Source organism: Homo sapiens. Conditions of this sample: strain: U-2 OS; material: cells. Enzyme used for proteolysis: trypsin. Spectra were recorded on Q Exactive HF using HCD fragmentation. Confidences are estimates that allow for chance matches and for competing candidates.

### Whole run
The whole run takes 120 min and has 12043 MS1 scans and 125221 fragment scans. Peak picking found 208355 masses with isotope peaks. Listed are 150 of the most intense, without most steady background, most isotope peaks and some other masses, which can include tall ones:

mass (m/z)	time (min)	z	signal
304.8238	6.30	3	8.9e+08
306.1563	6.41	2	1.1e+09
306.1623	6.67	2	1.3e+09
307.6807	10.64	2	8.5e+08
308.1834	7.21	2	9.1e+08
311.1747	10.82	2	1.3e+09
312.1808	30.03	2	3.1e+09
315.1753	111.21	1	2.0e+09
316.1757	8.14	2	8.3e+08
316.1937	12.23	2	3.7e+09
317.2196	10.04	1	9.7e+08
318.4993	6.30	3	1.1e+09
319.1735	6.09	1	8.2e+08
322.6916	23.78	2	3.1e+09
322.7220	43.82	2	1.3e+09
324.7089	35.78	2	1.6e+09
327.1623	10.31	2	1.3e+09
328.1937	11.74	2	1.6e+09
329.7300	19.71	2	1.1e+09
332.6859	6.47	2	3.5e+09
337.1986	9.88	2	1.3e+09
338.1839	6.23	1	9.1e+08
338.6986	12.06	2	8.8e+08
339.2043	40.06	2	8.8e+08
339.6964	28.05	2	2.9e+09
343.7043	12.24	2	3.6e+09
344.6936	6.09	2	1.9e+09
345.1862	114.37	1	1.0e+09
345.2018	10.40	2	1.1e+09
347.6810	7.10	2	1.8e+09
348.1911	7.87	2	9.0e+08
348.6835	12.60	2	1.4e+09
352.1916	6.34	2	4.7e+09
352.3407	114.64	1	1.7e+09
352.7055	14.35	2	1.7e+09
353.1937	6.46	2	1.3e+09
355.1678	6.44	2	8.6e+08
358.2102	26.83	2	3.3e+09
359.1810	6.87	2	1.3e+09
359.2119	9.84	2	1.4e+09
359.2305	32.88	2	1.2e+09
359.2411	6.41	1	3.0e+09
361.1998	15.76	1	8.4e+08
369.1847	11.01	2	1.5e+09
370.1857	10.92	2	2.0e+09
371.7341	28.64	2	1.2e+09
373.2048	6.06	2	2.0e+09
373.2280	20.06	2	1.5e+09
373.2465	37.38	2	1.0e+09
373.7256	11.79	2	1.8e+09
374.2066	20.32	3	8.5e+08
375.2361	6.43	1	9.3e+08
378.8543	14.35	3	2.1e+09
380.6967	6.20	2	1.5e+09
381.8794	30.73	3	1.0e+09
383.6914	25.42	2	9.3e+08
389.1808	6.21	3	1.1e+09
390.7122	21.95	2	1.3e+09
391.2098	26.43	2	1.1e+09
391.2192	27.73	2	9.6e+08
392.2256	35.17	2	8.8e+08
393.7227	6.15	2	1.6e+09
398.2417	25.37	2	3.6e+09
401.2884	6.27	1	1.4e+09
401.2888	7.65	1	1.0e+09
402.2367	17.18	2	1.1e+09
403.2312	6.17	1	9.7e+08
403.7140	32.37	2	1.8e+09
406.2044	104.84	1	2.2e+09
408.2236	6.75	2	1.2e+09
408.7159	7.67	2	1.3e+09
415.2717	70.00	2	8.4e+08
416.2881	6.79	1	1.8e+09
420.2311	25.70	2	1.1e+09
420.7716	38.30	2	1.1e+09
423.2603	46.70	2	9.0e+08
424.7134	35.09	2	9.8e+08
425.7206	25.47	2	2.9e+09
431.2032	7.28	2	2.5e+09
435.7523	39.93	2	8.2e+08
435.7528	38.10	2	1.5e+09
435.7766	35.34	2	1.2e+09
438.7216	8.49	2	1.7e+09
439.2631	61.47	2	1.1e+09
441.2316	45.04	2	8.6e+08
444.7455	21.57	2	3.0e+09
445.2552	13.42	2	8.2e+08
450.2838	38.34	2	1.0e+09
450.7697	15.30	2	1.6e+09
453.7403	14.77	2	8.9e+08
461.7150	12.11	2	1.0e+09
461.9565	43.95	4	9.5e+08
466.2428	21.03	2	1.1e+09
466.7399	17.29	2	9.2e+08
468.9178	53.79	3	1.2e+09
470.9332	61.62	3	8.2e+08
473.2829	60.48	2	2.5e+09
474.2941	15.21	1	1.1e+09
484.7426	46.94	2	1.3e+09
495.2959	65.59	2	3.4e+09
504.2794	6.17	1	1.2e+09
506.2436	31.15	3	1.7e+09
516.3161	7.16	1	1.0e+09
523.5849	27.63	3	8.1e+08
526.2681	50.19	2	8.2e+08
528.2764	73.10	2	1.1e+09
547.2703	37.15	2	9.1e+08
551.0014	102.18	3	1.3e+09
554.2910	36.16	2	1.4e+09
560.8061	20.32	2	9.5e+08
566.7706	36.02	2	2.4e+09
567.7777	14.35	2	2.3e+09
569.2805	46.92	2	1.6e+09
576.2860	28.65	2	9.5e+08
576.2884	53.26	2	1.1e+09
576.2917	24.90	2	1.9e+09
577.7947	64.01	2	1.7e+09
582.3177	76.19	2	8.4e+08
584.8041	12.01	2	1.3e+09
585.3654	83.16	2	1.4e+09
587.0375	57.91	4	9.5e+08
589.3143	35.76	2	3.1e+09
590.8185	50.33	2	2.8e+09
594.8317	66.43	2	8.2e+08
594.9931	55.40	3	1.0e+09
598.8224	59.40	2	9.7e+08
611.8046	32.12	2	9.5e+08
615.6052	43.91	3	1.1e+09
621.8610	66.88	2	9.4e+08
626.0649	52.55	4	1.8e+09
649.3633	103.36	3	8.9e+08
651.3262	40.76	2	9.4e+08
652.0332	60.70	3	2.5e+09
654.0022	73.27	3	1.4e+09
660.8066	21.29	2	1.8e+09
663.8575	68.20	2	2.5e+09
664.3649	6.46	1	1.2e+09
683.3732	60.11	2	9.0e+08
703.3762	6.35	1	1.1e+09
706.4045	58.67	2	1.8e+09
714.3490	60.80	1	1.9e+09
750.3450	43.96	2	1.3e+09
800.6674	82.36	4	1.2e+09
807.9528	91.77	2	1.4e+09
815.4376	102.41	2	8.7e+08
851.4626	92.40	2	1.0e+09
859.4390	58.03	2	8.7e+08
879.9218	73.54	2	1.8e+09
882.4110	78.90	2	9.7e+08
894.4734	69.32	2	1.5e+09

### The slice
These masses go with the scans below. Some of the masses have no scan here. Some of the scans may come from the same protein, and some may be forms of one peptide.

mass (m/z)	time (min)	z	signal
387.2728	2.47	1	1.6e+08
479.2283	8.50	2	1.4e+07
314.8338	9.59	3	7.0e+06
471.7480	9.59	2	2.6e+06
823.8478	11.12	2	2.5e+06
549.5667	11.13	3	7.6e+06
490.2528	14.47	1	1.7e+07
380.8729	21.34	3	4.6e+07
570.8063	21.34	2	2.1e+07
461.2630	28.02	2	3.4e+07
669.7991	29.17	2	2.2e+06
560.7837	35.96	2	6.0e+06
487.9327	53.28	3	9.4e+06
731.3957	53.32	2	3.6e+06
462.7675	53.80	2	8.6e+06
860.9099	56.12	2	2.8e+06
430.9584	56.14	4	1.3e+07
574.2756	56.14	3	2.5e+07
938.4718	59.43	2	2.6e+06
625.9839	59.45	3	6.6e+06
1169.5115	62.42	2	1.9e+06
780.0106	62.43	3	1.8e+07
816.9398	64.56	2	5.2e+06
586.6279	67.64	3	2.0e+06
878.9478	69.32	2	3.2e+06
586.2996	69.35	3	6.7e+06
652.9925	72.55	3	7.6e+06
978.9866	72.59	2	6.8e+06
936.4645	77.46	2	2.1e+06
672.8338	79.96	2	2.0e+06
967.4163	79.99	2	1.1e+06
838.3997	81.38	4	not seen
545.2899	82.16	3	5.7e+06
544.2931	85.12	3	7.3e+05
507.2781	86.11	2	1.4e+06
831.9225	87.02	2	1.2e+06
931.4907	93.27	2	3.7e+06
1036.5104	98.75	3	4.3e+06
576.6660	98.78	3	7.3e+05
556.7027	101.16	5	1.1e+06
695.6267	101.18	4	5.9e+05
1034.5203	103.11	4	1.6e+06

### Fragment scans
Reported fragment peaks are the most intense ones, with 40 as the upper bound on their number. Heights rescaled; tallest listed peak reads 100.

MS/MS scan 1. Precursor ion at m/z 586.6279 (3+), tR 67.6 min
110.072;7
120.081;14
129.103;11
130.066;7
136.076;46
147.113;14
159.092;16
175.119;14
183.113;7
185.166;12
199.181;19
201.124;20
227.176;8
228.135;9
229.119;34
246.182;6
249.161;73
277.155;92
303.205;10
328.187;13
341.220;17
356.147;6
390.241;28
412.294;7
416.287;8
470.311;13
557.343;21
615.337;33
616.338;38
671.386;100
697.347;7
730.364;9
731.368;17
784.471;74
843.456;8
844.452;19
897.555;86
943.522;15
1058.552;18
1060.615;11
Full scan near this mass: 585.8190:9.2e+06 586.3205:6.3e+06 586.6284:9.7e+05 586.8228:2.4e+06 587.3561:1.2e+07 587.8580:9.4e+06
Labelled peaks: none made
Match: not identified

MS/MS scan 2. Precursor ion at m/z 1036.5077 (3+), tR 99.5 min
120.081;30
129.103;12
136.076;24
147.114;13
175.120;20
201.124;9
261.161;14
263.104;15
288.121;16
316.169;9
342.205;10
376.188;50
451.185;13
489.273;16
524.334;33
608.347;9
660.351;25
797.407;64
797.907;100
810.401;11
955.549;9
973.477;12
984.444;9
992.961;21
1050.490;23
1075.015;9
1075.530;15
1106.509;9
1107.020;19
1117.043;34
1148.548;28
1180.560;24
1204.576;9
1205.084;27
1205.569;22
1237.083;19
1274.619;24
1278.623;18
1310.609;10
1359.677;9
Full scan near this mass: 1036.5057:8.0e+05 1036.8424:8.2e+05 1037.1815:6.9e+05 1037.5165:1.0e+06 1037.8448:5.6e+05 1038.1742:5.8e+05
Labelled peaks: y1+ +R 175.120, y4+ +HVL 524.334, y13++ 797.407, b2+ +FD 263.104, b3+ +L 376.188, b4+ +L 489.273, internal DLL 342.205, imm(F) 120.081, y13++ isotope 797.907
Match: FDLLFIM[+15.9949]LDQM[+15.9949]DPEQDREISDHVLR [good, 90%]

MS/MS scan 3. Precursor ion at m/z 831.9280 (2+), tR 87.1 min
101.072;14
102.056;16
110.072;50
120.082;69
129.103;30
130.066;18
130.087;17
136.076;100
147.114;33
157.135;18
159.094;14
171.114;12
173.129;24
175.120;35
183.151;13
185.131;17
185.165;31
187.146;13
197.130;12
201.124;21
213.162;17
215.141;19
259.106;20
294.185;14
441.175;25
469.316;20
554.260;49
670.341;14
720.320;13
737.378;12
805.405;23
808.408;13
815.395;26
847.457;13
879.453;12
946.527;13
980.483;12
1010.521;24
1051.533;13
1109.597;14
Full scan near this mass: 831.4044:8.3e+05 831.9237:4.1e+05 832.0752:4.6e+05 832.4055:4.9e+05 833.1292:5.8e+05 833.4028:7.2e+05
Labelled peaks: y1+ +K 147.114, y7+ 847.457, y8+ +Y 1010.521, y9+ +V 1109.597, b5+ 441.175, b6+ +I 554.260, y1-H2O+ 129.103, y1-NH3+ 130.087, y8-CH4SO+ 946.527, internal IV-CO 185.165, internal IV 213.162, internal SGN 259.106, imm(Q) 101.072, imm(H) 110.072, imm(F) 120.082, imm(Y) 136.076
Match: [-17.0265]-QASGNIVYGVFM[+15.9949]LHK [good, 90%]

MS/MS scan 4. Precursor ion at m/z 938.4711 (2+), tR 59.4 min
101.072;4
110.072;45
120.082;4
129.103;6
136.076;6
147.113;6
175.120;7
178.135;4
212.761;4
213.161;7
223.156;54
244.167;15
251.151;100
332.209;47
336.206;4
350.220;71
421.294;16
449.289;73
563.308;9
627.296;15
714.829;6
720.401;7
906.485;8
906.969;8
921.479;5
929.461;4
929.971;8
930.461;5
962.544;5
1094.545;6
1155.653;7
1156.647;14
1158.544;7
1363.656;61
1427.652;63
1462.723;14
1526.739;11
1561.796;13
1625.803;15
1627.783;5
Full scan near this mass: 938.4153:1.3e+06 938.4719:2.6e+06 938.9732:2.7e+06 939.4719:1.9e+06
Labelled peaks: y1+ +R 175.120, y5+ 627.296, y10+ 1158.544, y13+ +PGD 1427.652, y15+ +VV 1625.803, b2+ +HL 251.151, b3+ +V 350.220, b4+ +V 449.289, y10-CH4SO+ 1094.545, y13-CH4SO+ 1363.656, y14-CH4SO+ 1462.723, y15-CH4SO+ 1561.796, b3-H2O+ 332.209, a2+ 223.156, a4+ 421.294, precursor-H2O++ 929.461, internal LV 213.161, imm(H) 110.072, imm(F) 120.082, precursor-H2O++ isotope 929.971
Match: HLVVPGDTITTDTGFM[+15.9949]R [good, 90%]

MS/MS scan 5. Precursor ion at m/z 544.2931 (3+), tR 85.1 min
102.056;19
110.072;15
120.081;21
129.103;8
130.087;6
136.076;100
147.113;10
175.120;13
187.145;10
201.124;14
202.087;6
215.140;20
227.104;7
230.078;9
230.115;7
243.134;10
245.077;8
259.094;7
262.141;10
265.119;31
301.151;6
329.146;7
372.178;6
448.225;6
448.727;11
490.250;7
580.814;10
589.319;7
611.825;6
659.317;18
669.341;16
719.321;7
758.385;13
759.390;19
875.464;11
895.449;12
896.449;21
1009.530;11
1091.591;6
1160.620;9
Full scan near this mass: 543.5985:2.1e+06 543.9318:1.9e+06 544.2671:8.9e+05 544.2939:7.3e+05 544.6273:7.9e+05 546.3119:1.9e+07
Labelled peaks: y1+ +K 147.113, y2+ +D 262.141, y4+ +VE 490.250, y5+ +V 589.319, y10+ 1160.620, y10++ 580.814, y13++ +EEV 759.390, b2+ +IE 243.134, b3+ +E 372.178, b6+ +VPE[+21.9819] 719.321, y1-H2O+ 129.103, y1-NH3+ 130.087, a2+ 215.140, imm(E) 102.056
Match: IEEVPELPLVVEDK + a sodium ion in place of a proton (+21.982 Da) (site open) [good, 90%]

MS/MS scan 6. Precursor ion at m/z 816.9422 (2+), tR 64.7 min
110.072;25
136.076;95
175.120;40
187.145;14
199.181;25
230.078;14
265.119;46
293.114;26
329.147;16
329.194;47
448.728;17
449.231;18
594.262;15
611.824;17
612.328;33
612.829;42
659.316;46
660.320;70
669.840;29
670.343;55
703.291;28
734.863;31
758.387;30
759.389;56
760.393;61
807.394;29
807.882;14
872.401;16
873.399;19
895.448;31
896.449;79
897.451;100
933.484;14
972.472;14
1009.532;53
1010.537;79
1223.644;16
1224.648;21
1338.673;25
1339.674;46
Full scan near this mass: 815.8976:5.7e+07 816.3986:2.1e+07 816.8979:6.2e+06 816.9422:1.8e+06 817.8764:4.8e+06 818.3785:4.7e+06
Labelled peaks: y1+ +R 175.120, y3+ +PG 329.194, y9+ 933.484, a2+ 187.145
Match: TLSGLEVSM[+15.9949]VTAVPGR [tentative, 60%]

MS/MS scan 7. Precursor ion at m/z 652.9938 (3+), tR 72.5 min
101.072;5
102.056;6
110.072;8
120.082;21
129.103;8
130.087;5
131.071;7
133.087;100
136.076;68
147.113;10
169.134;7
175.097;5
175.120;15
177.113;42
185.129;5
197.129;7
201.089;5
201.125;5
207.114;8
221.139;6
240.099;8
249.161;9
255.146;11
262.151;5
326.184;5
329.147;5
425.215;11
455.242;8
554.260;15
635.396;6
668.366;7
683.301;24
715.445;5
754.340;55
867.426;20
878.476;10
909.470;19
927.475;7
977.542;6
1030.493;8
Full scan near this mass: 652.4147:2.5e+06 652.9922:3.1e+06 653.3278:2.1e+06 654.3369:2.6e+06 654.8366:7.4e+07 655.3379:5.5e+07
Labelled peaks: y1+ +R 175.120, y2+ +S 262.151, y3+ +Y 425.215, y4+ +E 554.260, y5+ +E 683.301, y6+ +A 754.340, y7+ +I 867.426, y8+ +Y 1030.493, b2+ +PV 197.129, b6+ 668.366, b9+ +SAT 927.475, b9-H2O+ 909.470, a2+ 169.134, internal IA 185.129, internal AE 201.089, imm(Q) 101.072, imm(E) 102.056, imm(Y) 136.076
Match: PVLTQESATYIAEEYSR [firm, 99%]

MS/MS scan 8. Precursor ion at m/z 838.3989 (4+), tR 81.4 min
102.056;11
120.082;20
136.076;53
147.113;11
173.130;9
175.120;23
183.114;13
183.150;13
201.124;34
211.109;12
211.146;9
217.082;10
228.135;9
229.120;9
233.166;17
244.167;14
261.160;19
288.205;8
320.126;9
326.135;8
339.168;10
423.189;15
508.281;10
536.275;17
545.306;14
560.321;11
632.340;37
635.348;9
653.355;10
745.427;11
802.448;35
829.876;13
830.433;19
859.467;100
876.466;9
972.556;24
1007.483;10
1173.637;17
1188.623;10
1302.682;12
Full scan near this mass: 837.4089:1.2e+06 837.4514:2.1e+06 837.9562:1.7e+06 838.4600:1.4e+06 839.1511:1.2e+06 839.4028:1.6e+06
Labelled peaks: y1+ +R 175.120, y2+ +I 288.205, y4+ +EQ 545.306, y5+ +S 632.340, y6+ +L 745.427, y7+ +G 802.448, y8+ +G 859.467, y9+ +I 972.556, y11+ +SE 1188.623, b2+ +EV 229.120, b6+ 653.355, b2-H2O+ 211.109, b3-H2O+ 326.135, b4-H2O+ 423.189, b5-H2O+ 536.275, b6-H2O+ 635.348, a1+ 102.056, a2+ 201.124, internal PL-CO 183.150, internal PL 211.146, internal SE 217.082, internal IGG 228.135, imm(Y) 136.076
Match: EVDPLVYNM[+15.9949]SHEDPGNVSYSEIGGLSEQIR [good, 90%]

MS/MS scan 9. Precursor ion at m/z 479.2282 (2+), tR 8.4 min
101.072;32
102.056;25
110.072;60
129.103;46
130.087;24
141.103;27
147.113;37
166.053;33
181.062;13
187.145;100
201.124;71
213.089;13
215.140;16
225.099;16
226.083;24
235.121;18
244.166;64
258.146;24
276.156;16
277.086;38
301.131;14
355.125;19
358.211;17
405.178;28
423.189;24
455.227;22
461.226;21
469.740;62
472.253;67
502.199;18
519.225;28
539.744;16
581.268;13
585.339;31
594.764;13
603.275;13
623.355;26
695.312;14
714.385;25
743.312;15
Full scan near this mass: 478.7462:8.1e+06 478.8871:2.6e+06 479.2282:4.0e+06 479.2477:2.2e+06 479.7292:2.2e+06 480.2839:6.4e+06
Labelled peaks: y1+ +M[+15.9949] 166.053, y4+ +PQQ 519.225, y6+ +SH 743.312, b2+ +TL 215.140, y1-CH4SO+ 102.056, y2-NH3+ 277.086, y4-CH4SO+ 455.227, y4-NH3+ 502.199, a2+ 187.145, imm(Q) 101.072, imm(H) 110.072
Match: TLSHPQQM[+15.9949] [tentative, 40%]

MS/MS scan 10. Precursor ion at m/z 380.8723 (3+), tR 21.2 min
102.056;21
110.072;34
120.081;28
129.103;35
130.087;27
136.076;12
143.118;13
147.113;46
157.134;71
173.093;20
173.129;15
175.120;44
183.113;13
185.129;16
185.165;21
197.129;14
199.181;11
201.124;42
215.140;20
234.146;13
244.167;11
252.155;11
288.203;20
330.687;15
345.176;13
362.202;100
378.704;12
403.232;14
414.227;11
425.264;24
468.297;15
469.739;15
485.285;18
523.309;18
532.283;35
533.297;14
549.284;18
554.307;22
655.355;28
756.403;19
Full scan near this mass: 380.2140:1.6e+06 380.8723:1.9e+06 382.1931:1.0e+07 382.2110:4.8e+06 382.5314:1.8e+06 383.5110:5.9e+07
Labelled peaks: y1+ +R 175.120, y2+ +I 288.203, y3+ +H 425.264, y4+ +E 554.307, y5+ +T 655.355, y6+ +T 756.403, y6++ 378.704, y7++ +A 414.227, b2+ +AL 185.129, y8-H2O++ 469.739, a2+ 157.134, imm(E) 102.056, imm(H) 110.072
Match: ALEATTEHIR [firm, 99%]

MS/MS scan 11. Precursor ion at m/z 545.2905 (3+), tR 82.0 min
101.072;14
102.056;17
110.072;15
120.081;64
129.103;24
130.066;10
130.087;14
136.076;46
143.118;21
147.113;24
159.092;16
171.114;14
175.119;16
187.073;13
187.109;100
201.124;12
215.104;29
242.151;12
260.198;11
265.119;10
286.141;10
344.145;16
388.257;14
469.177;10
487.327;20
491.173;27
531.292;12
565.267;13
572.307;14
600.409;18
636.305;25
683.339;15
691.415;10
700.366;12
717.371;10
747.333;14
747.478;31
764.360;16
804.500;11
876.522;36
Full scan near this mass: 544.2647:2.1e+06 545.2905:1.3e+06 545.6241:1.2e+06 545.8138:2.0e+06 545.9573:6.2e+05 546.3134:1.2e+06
Labelled peaks: y1+ +K 147.113, y5+ 565.267, y6+ +A 636.305, y7+ +Q 764.360, b2+ +VA 171.114, y1-H2O+ 129.103, y1-NH3+ 130.087, y6-CH4SO+ 572.307, y7-CH4SO+ 700.366, y7-NH3+ 747.333, a2+ 143.118, imm(Q) 101.072, imm(E) 102.056
Match: VAGSVTELIQAAEAM[+15.9949]K [good, 90%]

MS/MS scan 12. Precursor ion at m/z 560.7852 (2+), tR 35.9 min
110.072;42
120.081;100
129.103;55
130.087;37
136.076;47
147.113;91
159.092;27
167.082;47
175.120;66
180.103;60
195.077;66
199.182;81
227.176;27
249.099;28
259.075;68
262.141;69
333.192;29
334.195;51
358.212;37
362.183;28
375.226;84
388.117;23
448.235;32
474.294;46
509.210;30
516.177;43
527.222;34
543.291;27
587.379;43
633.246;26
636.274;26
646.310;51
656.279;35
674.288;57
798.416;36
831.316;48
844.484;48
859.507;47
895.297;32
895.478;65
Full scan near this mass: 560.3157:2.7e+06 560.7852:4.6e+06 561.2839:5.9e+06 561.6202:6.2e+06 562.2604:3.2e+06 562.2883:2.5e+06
Labelled peaks: y1+ +K 147.113, y2+ +D 262.141, y3+ +L 375.226, y4+ +V 474.294, y5+ +L 587.379, y7+ +EQ 844.484, y1-H2O+ 129.103, y1-NH3+ 130.087, b2-H2O+ 259.075, b3-H2O+ 388.117, b4-H2O+ 516.177
Match: EM[+15.9949]EQLVLDK [firm, 99%]

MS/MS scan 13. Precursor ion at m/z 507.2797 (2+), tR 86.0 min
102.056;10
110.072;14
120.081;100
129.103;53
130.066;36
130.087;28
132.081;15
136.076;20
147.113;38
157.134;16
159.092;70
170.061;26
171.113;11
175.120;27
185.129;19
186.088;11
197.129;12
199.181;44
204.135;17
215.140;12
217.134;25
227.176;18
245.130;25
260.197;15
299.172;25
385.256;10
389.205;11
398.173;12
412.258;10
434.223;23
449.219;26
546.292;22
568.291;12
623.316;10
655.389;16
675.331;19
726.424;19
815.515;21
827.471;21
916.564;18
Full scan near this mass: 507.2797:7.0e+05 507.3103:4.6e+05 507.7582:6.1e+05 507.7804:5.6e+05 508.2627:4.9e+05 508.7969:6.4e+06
Labelled peaks: y1+ +K 147.113, y2+ +L 260.197, y5+ +FTF 655.389, y6+ +A 726.424, y7+ +T 827.471, y1-H2O+ 129.103, y1-NH3+ 130.087, imm(F) 120.081, imm(W) 159.092
Match: WTAFTFLK [firm, 99%]

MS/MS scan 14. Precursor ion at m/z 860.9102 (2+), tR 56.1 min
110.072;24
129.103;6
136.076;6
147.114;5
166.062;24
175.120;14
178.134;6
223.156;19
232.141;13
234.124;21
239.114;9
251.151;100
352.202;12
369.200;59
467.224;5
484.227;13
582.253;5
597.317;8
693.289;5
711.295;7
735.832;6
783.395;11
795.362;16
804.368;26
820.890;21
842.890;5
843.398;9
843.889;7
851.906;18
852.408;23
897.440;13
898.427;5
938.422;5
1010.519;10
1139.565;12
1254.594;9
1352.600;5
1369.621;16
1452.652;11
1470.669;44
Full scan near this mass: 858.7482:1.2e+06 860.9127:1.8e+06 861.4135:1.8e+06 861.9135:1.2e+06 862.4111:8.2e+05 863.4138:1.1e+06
Labelled peaks: y1+ +R 175.120, y2+ +G 232.141, y3+ +H 369.200, y4+ +D 484.227, y5+ +L 597.317, y6+ +W 783.395, y7+ +N 897.440, y8+ +L 1010.519, y9+ +E 1139.565, y10+ +D 1254.594, y11+ +D 1369.621, y12+ +T 1470.669, y12++ 735.832, y13++ +H 804.368, b2+ +LH 251.151, b3+ +T 352.202, b4+ +D 467.224, b5+ +D 582.253, b6+ +E 711.295, b8+ +LN 938.422, b11+ +WLD 1352.600, y12-H2O+ 1452.652, y13-H2O++ 795.362, b6-H2O+ 693.289, a2+ 223.156, precursor-H2O++ 851.906, precursor-NH3++ 852.408, internal HT 239.114, imm(H) 110.072
Match: LHTDDELNWLDHGR [firm, 99%]

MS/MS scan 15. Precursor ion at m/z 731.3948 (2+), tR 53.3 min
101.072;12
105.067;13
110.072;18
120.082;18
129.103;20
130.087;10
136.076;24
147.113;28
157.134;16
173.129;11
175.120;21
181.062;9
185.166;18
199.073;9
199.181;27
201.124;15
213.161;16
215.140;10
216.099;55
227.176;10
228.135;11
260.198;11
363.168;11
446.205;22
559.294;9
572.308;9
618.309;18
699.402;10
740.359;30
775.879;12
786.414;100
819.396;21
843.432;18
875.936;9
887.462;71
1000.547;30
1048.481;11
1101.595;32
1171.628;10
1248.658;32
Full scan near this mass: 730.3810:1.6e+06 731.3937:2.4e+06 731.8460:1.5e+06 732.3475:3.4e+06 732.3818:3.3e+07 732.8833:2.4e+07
Labelled peaks: y1+ +K 147.113, y2+ +I 260.198, y10++ 618.309, b2+ +LI 227.176, y1-H2O+ 129.103, y1-NH3+ 130.087, a2+ 199.181, imm(Q) 101.072, imm(H) 110.072, imm(F) 120.082
Match: LISEM[+15.9949]HSFIQIK [good, 90%]
Probable second peptide in the scan: SQFTITPGSEQIR, 2+, precursor 732.38. Ions: y1+ 175.120, b2+ 216.099, b3+ 363.168, y7+ 786.414, y8+ 887.462, y9+ 1000.547, y10+ 1101.595, y11+ 1248.658

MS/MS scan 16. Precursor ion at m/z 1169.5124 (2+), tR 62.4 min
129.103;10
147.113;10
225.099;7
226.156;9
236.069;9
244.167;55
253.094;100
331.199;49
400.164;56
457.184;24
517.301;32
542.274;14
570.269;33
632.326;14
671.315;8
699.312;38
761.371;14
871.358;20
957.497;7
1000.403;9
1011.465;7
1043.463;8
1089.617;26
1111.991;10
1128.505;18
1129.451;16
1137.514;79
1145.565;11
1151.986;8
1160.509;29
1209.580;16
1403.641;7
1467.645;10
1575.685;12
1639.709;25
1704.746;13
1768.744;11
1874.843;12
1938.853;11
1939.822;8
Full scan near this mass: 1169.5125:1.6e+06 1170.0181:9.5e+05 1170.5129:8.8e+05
Labelled peaks: y1+ +K 147.113, y2+ +P 244.167, y3+ +S 331.199, y5+ +SV 517.301, y6+ +D 632.326, y7+ +E 761.371, y11+ 1209.580, y13+ +EE 1467.645, y15+ +GD 1639.709, y16+ +E 1768.744, y18+ +GL 1938.853, y19++ +F 1043.463, y20++ +H 1111.991, b2+ +DH 253.094, b3+ +F 400.164, b4+ +G 457.184, b5+ +L 570.269, b6+ +E 699.312, b8+ +GD 871.358, b9+ +E 1000.403, b10+ +E 1129.451, y1-H2O+ 129.103, y2-H2O+ 226.156, y9-CH4SO+ 957.497, y11-CH4SO+ 1145.565, y16-CH4SO+ 1704.746, y19-CH4SO++ 1011.465, a2+ 225.099, a5+ 542.274, a6+ 671.315, precursor-CH4SO++ 1137.514, precursor-H2O++ 1160.509
Match: DHFGLEGDEESTM[+15.9949]LEDSVSPK [firm, 99%]

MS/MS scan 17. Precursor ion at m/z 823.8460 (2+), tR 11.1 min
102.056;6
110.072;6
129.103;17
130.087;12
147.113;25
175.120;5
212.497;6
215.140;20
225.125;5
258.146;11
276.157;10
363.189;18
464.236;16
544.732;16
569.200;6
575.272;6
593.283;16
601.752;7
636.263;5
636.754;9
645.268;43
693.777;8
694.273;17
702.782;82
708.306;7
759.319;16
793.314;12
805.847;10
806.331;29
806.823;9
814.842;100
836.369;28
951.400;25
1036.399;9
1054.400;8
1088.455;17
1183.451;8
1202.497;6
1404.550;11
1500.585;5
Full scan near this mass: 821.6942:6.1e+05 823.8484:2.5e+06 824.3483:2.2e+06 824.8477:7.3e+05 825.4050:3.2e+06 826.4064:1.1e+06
Labelled peaks: y1+ +K 147.113, y2+ +E 276.157, y3+ +S 363.189, y4+ +T 464.236, y5+ +E 593.283, y6+ +D 708.306, y8+ +GA 836.369, y9+ +D 951.400, y10+ +H 1088.455, y10++ 544.732, y11+ +N 1202.497, y11++ 601.752, y12++ +S 645.268, y13+ +N[+0.9840] 1404.550, y13++ 702.782, y14++ +L 759.319, b10+ 1054.400, b11+ +E 1183.451, b14+ +TSE 1500.585, y1-H2O+ 129.103, y1-NH3+ 130.087, y2-H2O+ 258.146, y5-H2O+ 575.272, y12-H2O++ 636.263, y12-NH3++ 636.754, y13-H2O++ 693.777, y13-NH3++ 694.273, b2-H2O+ 225.125, b7-H2O+ 793.314, b10-H2O+ 1036.399, a1+ 102.056, a2+ 215.140, precursor-H2O++ 814.842, imm(H) 110.072
Match: ELN[+0.9840]SNHDGADETSEK [firm, 99%]

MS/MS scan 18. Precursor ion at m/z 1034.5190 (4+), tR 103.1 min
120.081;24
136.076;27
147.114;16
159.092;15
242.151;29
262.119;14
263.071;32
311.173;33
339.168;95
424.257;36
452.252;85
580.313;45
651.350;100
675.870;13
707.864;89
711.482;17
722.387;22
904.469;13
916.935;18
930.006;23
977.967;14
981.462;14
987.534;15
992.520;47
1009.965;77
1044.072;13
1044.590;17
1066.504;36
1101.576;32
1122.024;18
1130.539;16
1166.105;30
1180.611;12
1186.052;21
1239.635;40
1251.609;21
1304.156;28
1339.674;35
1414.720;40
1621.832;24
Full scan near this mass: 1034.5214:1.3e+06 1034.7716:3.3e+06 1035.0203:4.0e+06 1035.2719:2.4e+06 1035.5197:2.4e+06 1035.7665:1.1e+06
Labelled peaks: y1+ +K 147.114, y10+ 1180.611, y12+ +PH 1414.720, y12++ 707.864, y16++ 916.935, y17++ +E 981.462, y18++ +G 1009.965, y19++ +I 1066.504, y20++ +Q 1130.539, b3+ +[-17.0265]-QNL 339.168, b4+ +L 452.252, b5+ +Q 580.313, b6+ +A 651.350, b7+ +A 722.387, b10+ +GNV 992.520, y12-CH4SO++ 675.870, y18-CH4SO++ 977.967, y20-NH3++ 1122.024, y21-NH3++ 1186.052, a3+ 311.173, a4+ 424.257, internal LQ 242.151, imm(F) 120.081
Match: [-17.0265]-QNLLQAAGNVGQASGELLQQIGESDTDPHFQDALM[+15.9949]QLAK [good, 90%]

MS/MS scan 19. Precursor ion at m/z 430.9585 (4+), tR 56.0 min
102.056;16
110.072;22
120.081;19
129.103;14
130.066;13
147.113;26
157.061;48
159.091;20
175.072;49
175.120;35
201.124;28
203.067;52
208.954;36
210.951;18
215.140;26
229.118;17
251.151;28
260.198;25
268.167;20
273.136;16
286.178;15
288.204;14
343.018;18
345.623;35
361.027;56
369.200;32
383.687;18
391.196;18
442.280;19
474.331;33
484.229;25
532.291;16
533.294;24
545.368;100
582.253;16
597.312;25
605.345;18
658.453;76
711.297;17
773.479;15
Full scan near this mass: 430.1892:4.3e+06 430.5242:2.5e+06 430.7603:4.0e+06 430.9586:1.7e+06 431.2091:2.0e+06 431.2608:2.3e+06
The same neutral mass as scan 14, at another charge and at about the same time. Recurring here: that scan's b2+, b5+, b6+, y1+, y3+, y4+ and y5+.
Labelled peaks: y1+ +R 175.120, y3+ +HG 369.200, y4+ +D 484.229, y5+ +L 597.312, b2+ +LH 251.151, b5+ +TDD 582.253, b6+ +E 711.297, y6-NH3++ 383.687, imm(E) 102.056, imm(H) 110.072, imm(W) 159.091
Match: LHTDDELNWLDHGR [firm, 99%]

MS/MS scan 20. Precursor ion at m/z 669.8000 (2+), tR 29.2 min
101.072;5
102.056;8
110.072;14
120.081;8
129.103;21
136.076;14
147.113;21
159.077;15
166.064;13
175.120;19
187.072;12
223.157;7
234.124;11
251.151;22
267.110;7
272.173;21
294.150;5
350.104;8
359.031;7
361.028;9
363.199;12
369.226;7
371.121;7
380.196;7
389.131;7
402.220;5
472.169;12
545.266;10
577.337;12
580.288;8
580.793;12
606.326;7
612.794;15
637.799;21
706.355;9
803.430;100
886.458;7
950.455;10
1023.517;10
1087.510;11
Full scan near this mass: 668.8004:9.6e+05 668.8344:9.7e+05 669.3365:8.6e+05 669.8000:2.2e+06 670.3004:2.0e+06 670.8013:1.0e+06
Labelled peaks: y1+ +R 175.120, y3+ +TS 363.199, y5+ +TI 577.337, y7+ +PE 803.430, y7++ 402.220, y8+ +M[+15.9949] 950.455, b2+ +N[+0.9840]A 187.072, b4+ +SD 389.131, b4-H2O+ 371.121, b5-CH4SO+ 472.169, a2+ 159.077, precursor-CH4SO++ 637.799, internal SDM[+15.9949] 350.104, imm(E) 102.056
Match: N[+0.9840]ASDM[+15.9949]PETITSR [firm, 98%]

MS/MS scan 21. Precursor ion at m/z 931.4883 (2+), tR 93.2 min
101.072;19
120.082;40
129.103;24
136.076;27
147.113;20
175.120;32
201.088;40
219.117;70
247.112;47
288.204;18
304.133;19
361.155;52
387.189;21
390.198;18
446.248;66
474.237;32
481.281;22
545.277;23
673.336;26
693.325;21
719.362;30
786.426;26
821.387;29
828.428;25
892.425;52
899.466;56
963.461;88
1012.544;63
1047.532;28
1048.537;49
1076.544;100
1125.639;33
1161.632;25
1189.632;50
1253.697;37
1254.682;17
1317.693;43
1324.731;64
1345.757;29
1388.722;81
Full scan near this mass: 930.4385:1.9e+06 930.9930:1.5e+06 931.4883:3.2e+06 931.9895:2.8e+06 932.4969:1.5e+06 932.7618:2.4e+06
Labelled peaks: y1+ +R 175.120, y2+ +L 288.204, y5+ +EEM[+15.9949] 693.325, y6+ +Q 821.387, y7+ +A 892.425, y8+ +A 963.461, y9+ +I 1076.544, y10+ +I 1189.632, y11+ +Q 1317.693, y12+ +A 1388.722, b2+ +M[+15.9949]V 247.112, b3+ +G 304.133, b4+ +G 361.155, b5+ +I 474.237, b6+ +A 545.277, b7+ +Q 673.336, b8+ +I 786.426, y7-CH4SO+ 828.428, y8-CH4SO+ 899.466, y9-CH4SO+ 1012.544, y11-CH4SO+ 1253.697, y12-CH4SO+ 1324.731, b6-CH4SO+ 481.281, a2+ 219.117, a5+ 446.248, imm(Q) 101.072
Match: M[+15.9949]VGGIAQIIAAQEEM[+15.9949]LR [firm, 99%]

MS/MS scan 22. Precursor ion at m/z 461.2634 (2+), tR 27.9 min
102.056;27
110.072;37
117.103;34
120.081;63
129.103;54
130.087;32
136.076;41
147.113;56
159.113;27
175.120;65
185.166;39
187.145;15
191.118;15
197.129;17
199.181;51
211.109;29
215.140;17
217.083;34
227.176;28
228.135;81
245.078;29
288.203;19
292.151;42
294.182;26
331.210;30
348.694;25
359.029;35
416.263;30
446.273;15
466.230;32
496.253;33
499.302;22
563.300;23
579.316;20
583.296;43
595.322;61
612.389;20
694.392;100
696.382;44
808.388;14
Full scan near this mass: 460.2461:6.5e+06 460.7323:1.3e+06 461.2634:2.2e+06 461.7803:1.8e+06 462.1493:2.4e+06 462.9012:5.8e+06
Labelled peaks: y1+ +R 175.120, y4+ +GTY 496.253, y5+ +V 595.322, y6+ +V 694.392, b2+ +VQ 228.135, b2-NH3+ 211.109, imm(Y) 136.076
Match: VQVVGTYR [fair, 80%]

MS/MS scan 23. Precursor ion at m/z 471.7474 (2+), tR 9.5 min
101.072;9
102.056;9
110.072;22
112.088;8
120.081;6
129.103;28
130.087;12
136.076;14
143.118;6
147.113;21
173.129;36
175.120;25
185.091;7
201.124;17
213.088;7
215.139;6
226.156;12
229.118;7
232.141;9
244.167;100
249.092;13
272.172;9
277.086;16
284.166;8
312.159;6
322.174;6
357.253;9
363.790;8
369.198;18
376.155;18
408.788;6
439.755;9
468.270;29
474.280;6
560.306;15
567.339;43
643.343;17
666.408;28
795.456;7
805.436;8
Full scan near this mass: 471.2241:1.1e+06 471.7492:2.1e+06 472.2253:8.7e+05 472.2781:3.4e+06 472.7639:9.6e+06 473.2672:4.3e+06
Labelled peaks: y1+ +R 175.120, y2+ +G 232.141, y3+ +H 369.198, y4+ +V 468.270, y5+ +V 567.339, y6+ +V 666.408, y7+ +E 795.456, b2+ +M[+15.9949]E 277.086, b3+ +V 376.155, b2-CH4SO+ 213.088, b3-CH4SO+ 312.159, a2+ 249.092, imm(E) 102.056, imm(H) 110.072, imm(R-NH3) 112.088
Match: M[+15.9949]EVVVHGR [firm, 99%]

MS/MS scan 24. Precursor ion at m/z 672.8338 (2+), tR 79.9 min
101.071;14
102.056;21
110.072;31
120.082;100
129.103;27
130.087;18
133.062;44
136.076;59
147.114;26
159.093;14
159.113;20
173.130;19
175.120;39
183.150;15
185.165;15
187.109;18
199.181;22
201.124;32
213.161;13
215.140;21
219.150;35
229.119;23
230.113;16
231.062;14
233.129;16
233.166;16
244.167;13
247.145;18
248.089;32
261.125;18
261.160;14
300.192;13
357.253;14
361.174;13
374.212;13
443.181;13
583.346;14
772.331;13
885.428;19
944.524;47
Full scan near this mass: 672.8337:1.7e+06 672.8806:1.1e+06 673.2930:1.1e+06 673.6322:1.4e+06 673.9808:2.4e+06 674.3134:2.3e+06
Labelled peaks: y1+ +N 133.062, y2+ +D 248.089, y3+ +L 361.174, b4+ 443.181, b7+ +VTE 772.331, b8+ +L 885.428, y2-NH3+ 231.062, imm(E) 102.056
Match: SPEEVTELVLDN [firm, 99%]

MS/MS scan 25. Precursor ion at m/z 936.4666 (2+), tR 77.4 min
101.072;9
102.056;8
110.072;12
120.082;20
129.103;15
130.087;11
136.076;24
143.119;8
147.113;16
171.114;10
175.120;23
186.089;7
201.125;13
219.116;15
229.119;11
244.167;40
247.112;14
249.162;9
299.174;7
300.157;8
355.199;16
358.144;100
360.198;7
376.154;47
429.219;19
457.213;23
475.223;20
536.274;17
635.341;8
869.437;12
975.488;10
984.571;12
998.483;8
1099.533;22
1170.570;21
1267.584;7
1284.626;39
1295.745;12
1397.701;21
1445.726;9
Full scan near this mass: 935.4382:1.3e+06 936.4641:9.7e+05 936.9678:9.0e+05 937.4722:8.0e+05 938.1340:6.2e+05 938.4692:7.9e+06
Labelled peaks: y1+ +K 147.113, y2+ +P 244.167, y4+ +YE 536.274, y5+ +V 635.341, y7+ +SF 869.437, y8+ +E 998.483, y9+ +T 1099.533, y10+ +A 1170.570, y11+ +N 1284.626, y12+ +L 1397.701, b2+ +EV 229.119, b3+ +M[+15.9949] 376.154, b4+ +V 475.223, y1-H2O+ 129.103, y1-NH3+ 130.087, y3-H2O+ 355.199, y11-NH3+ 1267.584, b3-H2O+ 358.144, b4-H2O+ 457.213, a1+ 102.056, a2+ 201.125, internal NA 186.089, internal VM[+15.9949]-CO 219.116, internal VM[+15.9949] 247.112, internal LNA 299.174, internal M[+15.9949]VL 360.198, imm(F) 120.082, imm(Y) 136.076
Match: EVM[+15.9949]VLNATESFVYEPK [firm, 99%]

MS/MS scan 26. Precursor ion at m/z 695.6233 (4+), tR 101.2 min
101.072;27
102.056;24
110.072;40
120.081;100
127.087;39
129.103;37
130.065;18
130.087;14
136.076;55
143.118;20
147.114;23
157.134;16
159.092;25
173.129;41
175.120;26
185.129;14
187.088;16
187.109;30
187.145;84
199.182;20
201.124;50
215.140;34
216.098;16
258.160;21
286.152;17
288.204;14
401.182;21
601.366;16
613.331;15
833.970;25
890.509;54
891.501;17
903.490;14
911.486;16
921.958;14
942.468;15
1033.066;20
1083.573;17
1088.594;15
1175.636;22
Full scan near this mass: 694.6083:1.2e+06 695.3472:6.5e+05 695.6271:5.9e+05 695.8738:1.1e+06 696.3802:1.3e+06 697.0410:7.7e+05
Labelled peaks: y1+ +R 175.120, y2+ +L 288.204, y9+ 1088.594, y10++ +H 613.331, y14++ 833.970, y15++ +L 890.509, y18++ +GEV 1033.066, y19++ +T 1083.573, b2+ +VW 286.152, b3+ +D 401.182, a2+ 258.160, imm(E) 102.056, imm(H) 110.072, imm(W) 159.092
Match: VWDVNTGEVLNTLIHHNEAVLHLR [good, 90%]

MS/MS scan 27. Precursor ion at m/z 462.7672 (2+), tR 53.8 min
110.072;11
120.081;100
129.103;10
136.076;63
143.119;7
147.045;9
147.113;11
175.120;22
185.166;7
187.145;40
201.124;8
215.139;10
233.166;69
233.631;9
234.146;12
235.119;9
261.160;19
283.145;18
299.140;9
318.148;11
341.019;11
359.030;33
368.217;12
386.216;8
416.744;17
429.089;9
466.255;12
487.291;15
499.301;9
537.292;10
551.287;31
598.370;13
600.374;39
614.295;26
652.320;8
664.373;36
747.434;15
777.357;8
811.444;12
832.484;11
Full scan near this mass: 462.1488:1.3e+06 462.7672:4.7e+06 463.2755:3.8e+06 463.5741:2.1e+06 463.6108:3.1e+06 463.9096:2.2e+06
Labelled peaks: y1+ +K 147.113, y2+ +S 234.146, y5+ +GM[+15.9949]I 551.287, y6+ +I 664.373, y7+ +F 811.444, b2+ +LF 261.160, y1-H2O+ 129.103, y5-CH4SO+ 487.291, y6-CH4SO+ 600.374, a2+ 233.166, internal IGM[+15.9949] 318.148, imm(F) 120.081
Match: LFIGM[+15.9949]ISK [firm, 99%]
Probable second peptide in the scan: TLIVEPHVIPNR, 3+, precursor 463.28. Ions: y1+ 175.120, b2+ 215.139, y3+ 386.216, y4+ 499.301, y5+ 598.370, y7+ 832.484

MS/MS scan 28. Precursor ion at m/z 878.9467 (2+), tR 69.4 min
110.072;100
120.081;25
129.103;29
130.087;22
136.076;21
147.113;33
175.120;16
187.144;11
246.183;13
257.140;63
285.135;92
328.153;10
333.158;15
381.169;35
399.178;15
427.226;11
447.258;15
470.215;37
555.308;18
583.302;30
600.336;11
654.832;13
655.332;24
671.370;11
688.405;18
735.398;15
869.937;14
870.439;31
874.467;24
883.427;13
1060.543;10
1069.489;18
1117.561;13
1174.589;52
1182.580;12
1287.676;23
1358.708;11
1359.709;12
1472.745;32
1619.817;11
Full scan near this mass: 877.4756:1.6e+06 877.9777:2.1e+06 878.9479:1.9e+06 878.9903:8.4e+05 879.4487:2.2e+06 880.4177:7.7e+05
Labelled peaks: y1+ +K 147.113, y2+ +V 246.183, y4+ +NS 447.258, y6+ +LQ 688.405, y8+ +GE 874.467, y9+ +W 1060.543, y10+ +G 1117.561, y11+ +G 1174.589, y12+ +L 1287.676, y13+ +A 1358.708, y14+ +N 1472.745, y15+ +F 1619.817, b2+ +HF 285.135, b3+ +N 399.178, b4+ +A 470.215, b5+ +L 583.302, b8+ +GGW 883.427, b10+ +GE 1069.489, b11+ +L 1182.580, y1-H2O+ 129.103, y1-NH3+ 130.087, y6-NH3+ 671.370, b3-H2O+ 381.169, a2+ 257.140, a5+ 555.308, precursor-H2O++ 869.937, precursor-NH3++ 870.439, internal FNA 333.158, imm(H) 110.072, imm(F) 120.081, y13+ isotope 1359.709
Match: HFNALGGWGELQNSVK [firm, 99%]

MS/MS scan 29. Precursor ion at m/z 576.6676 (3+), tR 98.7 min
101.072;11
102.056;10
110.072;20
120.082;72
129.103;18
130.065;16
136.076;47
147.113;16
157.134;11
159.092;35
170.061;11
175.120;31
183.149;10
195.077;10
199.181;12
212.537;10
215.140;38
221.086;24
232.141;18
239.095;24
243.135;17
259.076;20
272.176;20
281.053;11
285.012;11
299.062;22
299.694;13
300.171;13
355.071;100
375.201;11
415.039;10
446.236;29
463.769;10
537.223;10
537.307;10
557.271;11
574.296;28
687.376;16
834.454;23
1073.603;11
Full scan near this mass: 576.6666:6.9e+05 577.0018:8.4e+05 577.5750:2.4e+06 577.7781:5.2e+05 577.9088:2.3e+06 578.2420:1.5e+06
Labelled peaks: y1+ +K 147.113, y8++ 463.769, y9+ +F 1073.603, y9++ 537.307, b2+ +LE 243.135, y1-H2O+ 129.103, y5-H2O++ 272.176, a2+ 215.140, imm(E) 102.056, imm(H) 110.072, imm(F) 120.082, imm(W) 159.092
Match: LEWIIFHEVLVTTK [good, 90%]

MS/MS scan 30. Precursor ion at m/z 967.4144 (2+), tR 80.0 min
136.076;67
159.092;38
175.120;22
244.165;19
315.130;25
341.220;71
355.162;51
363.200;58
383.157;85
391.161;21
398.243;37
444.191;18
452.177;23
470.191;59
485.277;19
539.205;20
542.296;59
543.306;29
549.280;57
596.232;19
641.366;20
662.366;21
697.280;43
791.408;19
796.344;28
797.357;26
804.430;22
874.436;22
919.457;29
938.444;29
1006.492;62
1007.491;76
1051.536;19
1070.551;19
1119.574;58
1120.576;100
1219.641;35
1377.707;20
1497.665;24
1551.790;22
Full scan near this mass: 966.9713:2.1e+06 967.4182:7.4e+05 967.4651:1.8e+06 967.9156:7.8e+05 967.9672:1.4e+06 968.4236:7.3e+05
Labelled peaks: y1+ +R 175.120, y3+ +ST 363.200, y4+ +W 549.280, y5+ +L 662.366, y6+ +E 791.408, y7+ +M[+15.9949] 938.444, y8+ +I 1051.536, y12+ 1497.665, imm(Y) 136.076, imm(W) 159.092
Match: ESGYSDDEIM[+15.9949]ELWSTR [firm, 99%]

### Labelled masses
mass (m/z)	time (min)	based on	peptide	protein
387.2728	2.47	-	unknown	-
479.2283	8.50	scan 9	TLSHPQQM[+15.9949] (only a guess)	TLN1, if the peptide is right
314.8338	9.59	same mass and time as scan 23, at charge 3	M[+15.9949]EVVVHGR	IFI16
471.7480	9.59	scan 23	M[+15.9949]EVVVHGR	IFI16
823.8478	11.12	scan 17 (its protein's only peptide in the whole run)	ELN[+0.9840]SNHDGADETSEK	SET (rests on one peptide)
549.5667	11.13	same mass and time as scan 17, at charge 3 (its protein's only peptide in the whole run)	ELN[+0.9840]SNHDGADETSEK	SET (rests on one peptide)
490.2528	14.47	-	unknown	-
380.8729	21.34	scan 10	ALEATTEHIR	TLN1
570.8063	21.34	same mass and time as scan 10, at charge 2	ALEATTEHIR	TLN1
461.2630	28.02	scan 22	VQVVGTYR (uncertain)	MCM3, if the peptide is right
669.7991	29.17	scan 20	N[+0.9840]ASDM[+15.9949]PETITSR	HM13
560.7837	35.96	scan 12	EM[+15.9949]EQLVLDK	SYAP1
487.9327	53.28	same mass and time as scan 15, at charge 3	LISEM[+15.9949]HSFIQIK	IFI16
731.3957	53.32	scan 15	LISEM[+15.9949]HSFIQIK	IFI16
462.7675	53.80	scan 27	LFIGM[+15.9949]ISK	CELF1
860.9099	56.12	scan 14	LHTDDELNWLDHGR	TLN1
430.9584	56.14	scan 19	LHTDDELNWLDHGR	TLN1
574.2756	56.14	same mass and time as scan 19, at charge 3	LHTDDELNWLDHGR	TLN1
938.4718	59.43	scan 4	HLVVPGDTITTDTGFM[+15.9949]R	EXOSC2
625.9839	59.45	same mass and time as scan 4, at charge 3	HLVVPGDTITTDTGFM[+15.9949]R	EXOSC2
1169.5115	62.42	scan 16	DHFGLEGDEESTM[+15.9949]LEDSVSPK	TLN1
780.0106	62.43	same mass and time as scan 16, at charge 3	DHFGLEGDEESTM[+15.9949]LEDSVSPK	TLN1
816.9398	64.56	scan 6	TLSGLEVSM[+15.9949]VTAVPGR (uncertain)	GSR, if the peptide is right
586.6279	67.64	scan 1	unknown	-
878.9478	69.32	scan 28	HFNALGGWGELQNSVK	LTA4H
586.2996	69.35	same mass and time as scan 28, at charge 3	HFNALGGWGELQNSVK	LTA4H
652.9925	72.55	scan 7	PVLTQESATYIAEEYSR	MCM3
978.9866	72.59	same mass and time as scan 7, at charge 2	PVLTQESATYIAEEYSR	MCM3
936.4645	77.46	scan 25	EVM[+15.9949]VLNATESFVYEPK	IFI16
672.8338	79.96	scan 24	SPEEVTELVLDN	ANP32E
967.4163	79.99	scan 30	ESGYSDDEIM[+15.9949]ELWSTR	POGZ
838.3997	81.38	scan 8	EVDPLVYNM[+15.9949]SHEDPGNVSYSEIGGLSEQIR	PSMC6
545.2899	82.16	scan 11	VAGSVTELIQAAEAM[+15.9949]K	TLN1
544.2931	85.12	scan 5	IEEVPELPLVVEDK plus a sodium ion in place of a proton (+21.982 Da), site not determined	RPL4
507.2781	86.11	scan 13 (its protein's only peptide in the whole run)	WTAFTFLK	MED24 (rests on one peptide)
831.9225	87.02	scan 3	[-17.0265]-QASGNIVYGVFM[+15.9949]LHK	IFI16
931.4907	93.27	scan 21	M[+15.9949]VGGIAQIIAAQEEM[+15.9949]LR	TLN1
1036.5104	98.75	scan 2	FDLLFIM[+15.9949]LDQM[+15.9949]DPEQDREISDHVLR	MCM3
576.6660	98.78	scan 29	LEWIIFHEVLVTTK	DHX40
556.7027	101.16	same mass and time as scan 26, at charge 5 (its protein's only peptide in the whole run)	VWDVNTGEVLNTLIHHNEAVLHLR	FBXW11 (rests on one peptide)
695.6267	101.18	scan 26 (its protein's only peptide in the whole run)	VWDVNTGEVLNTLIHHNEAVLHLR	FBXW11 (rests on one peptide)
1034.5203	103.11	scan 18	[-17.0265]-QNLLQAAGNVGQASGELLQQIGESDTDPHFQDALM[+15.9949]QLAK	TLN1

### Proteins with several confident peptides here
- Scans 2 and 7: 2 peptides of DNA replication licensing factor MCM3 (MCM3, P25205). These scans cover residues 479-503 and 580-596 of its 808 residues. Scan 22 may belong here too.
- Scans 3, 15, 23 and 25: 4 peptides of Gamma-interferon-inducible protein 16 (IFI16, Q16666). These scans cover residues 310-324, 378-389, 579-594 and 714-721 of its 785 residues.
- Scans 10, 11, 14, 16, 18, 19 and 21: 6 peptides of Talin-1 (TLN1, Q9Y490). These scans cover residues 165-178, 407-427, 635-673, 2145-2154, 2276-2291 and 2494-2510 of its 2541 residues. Scan 9 may belong here too.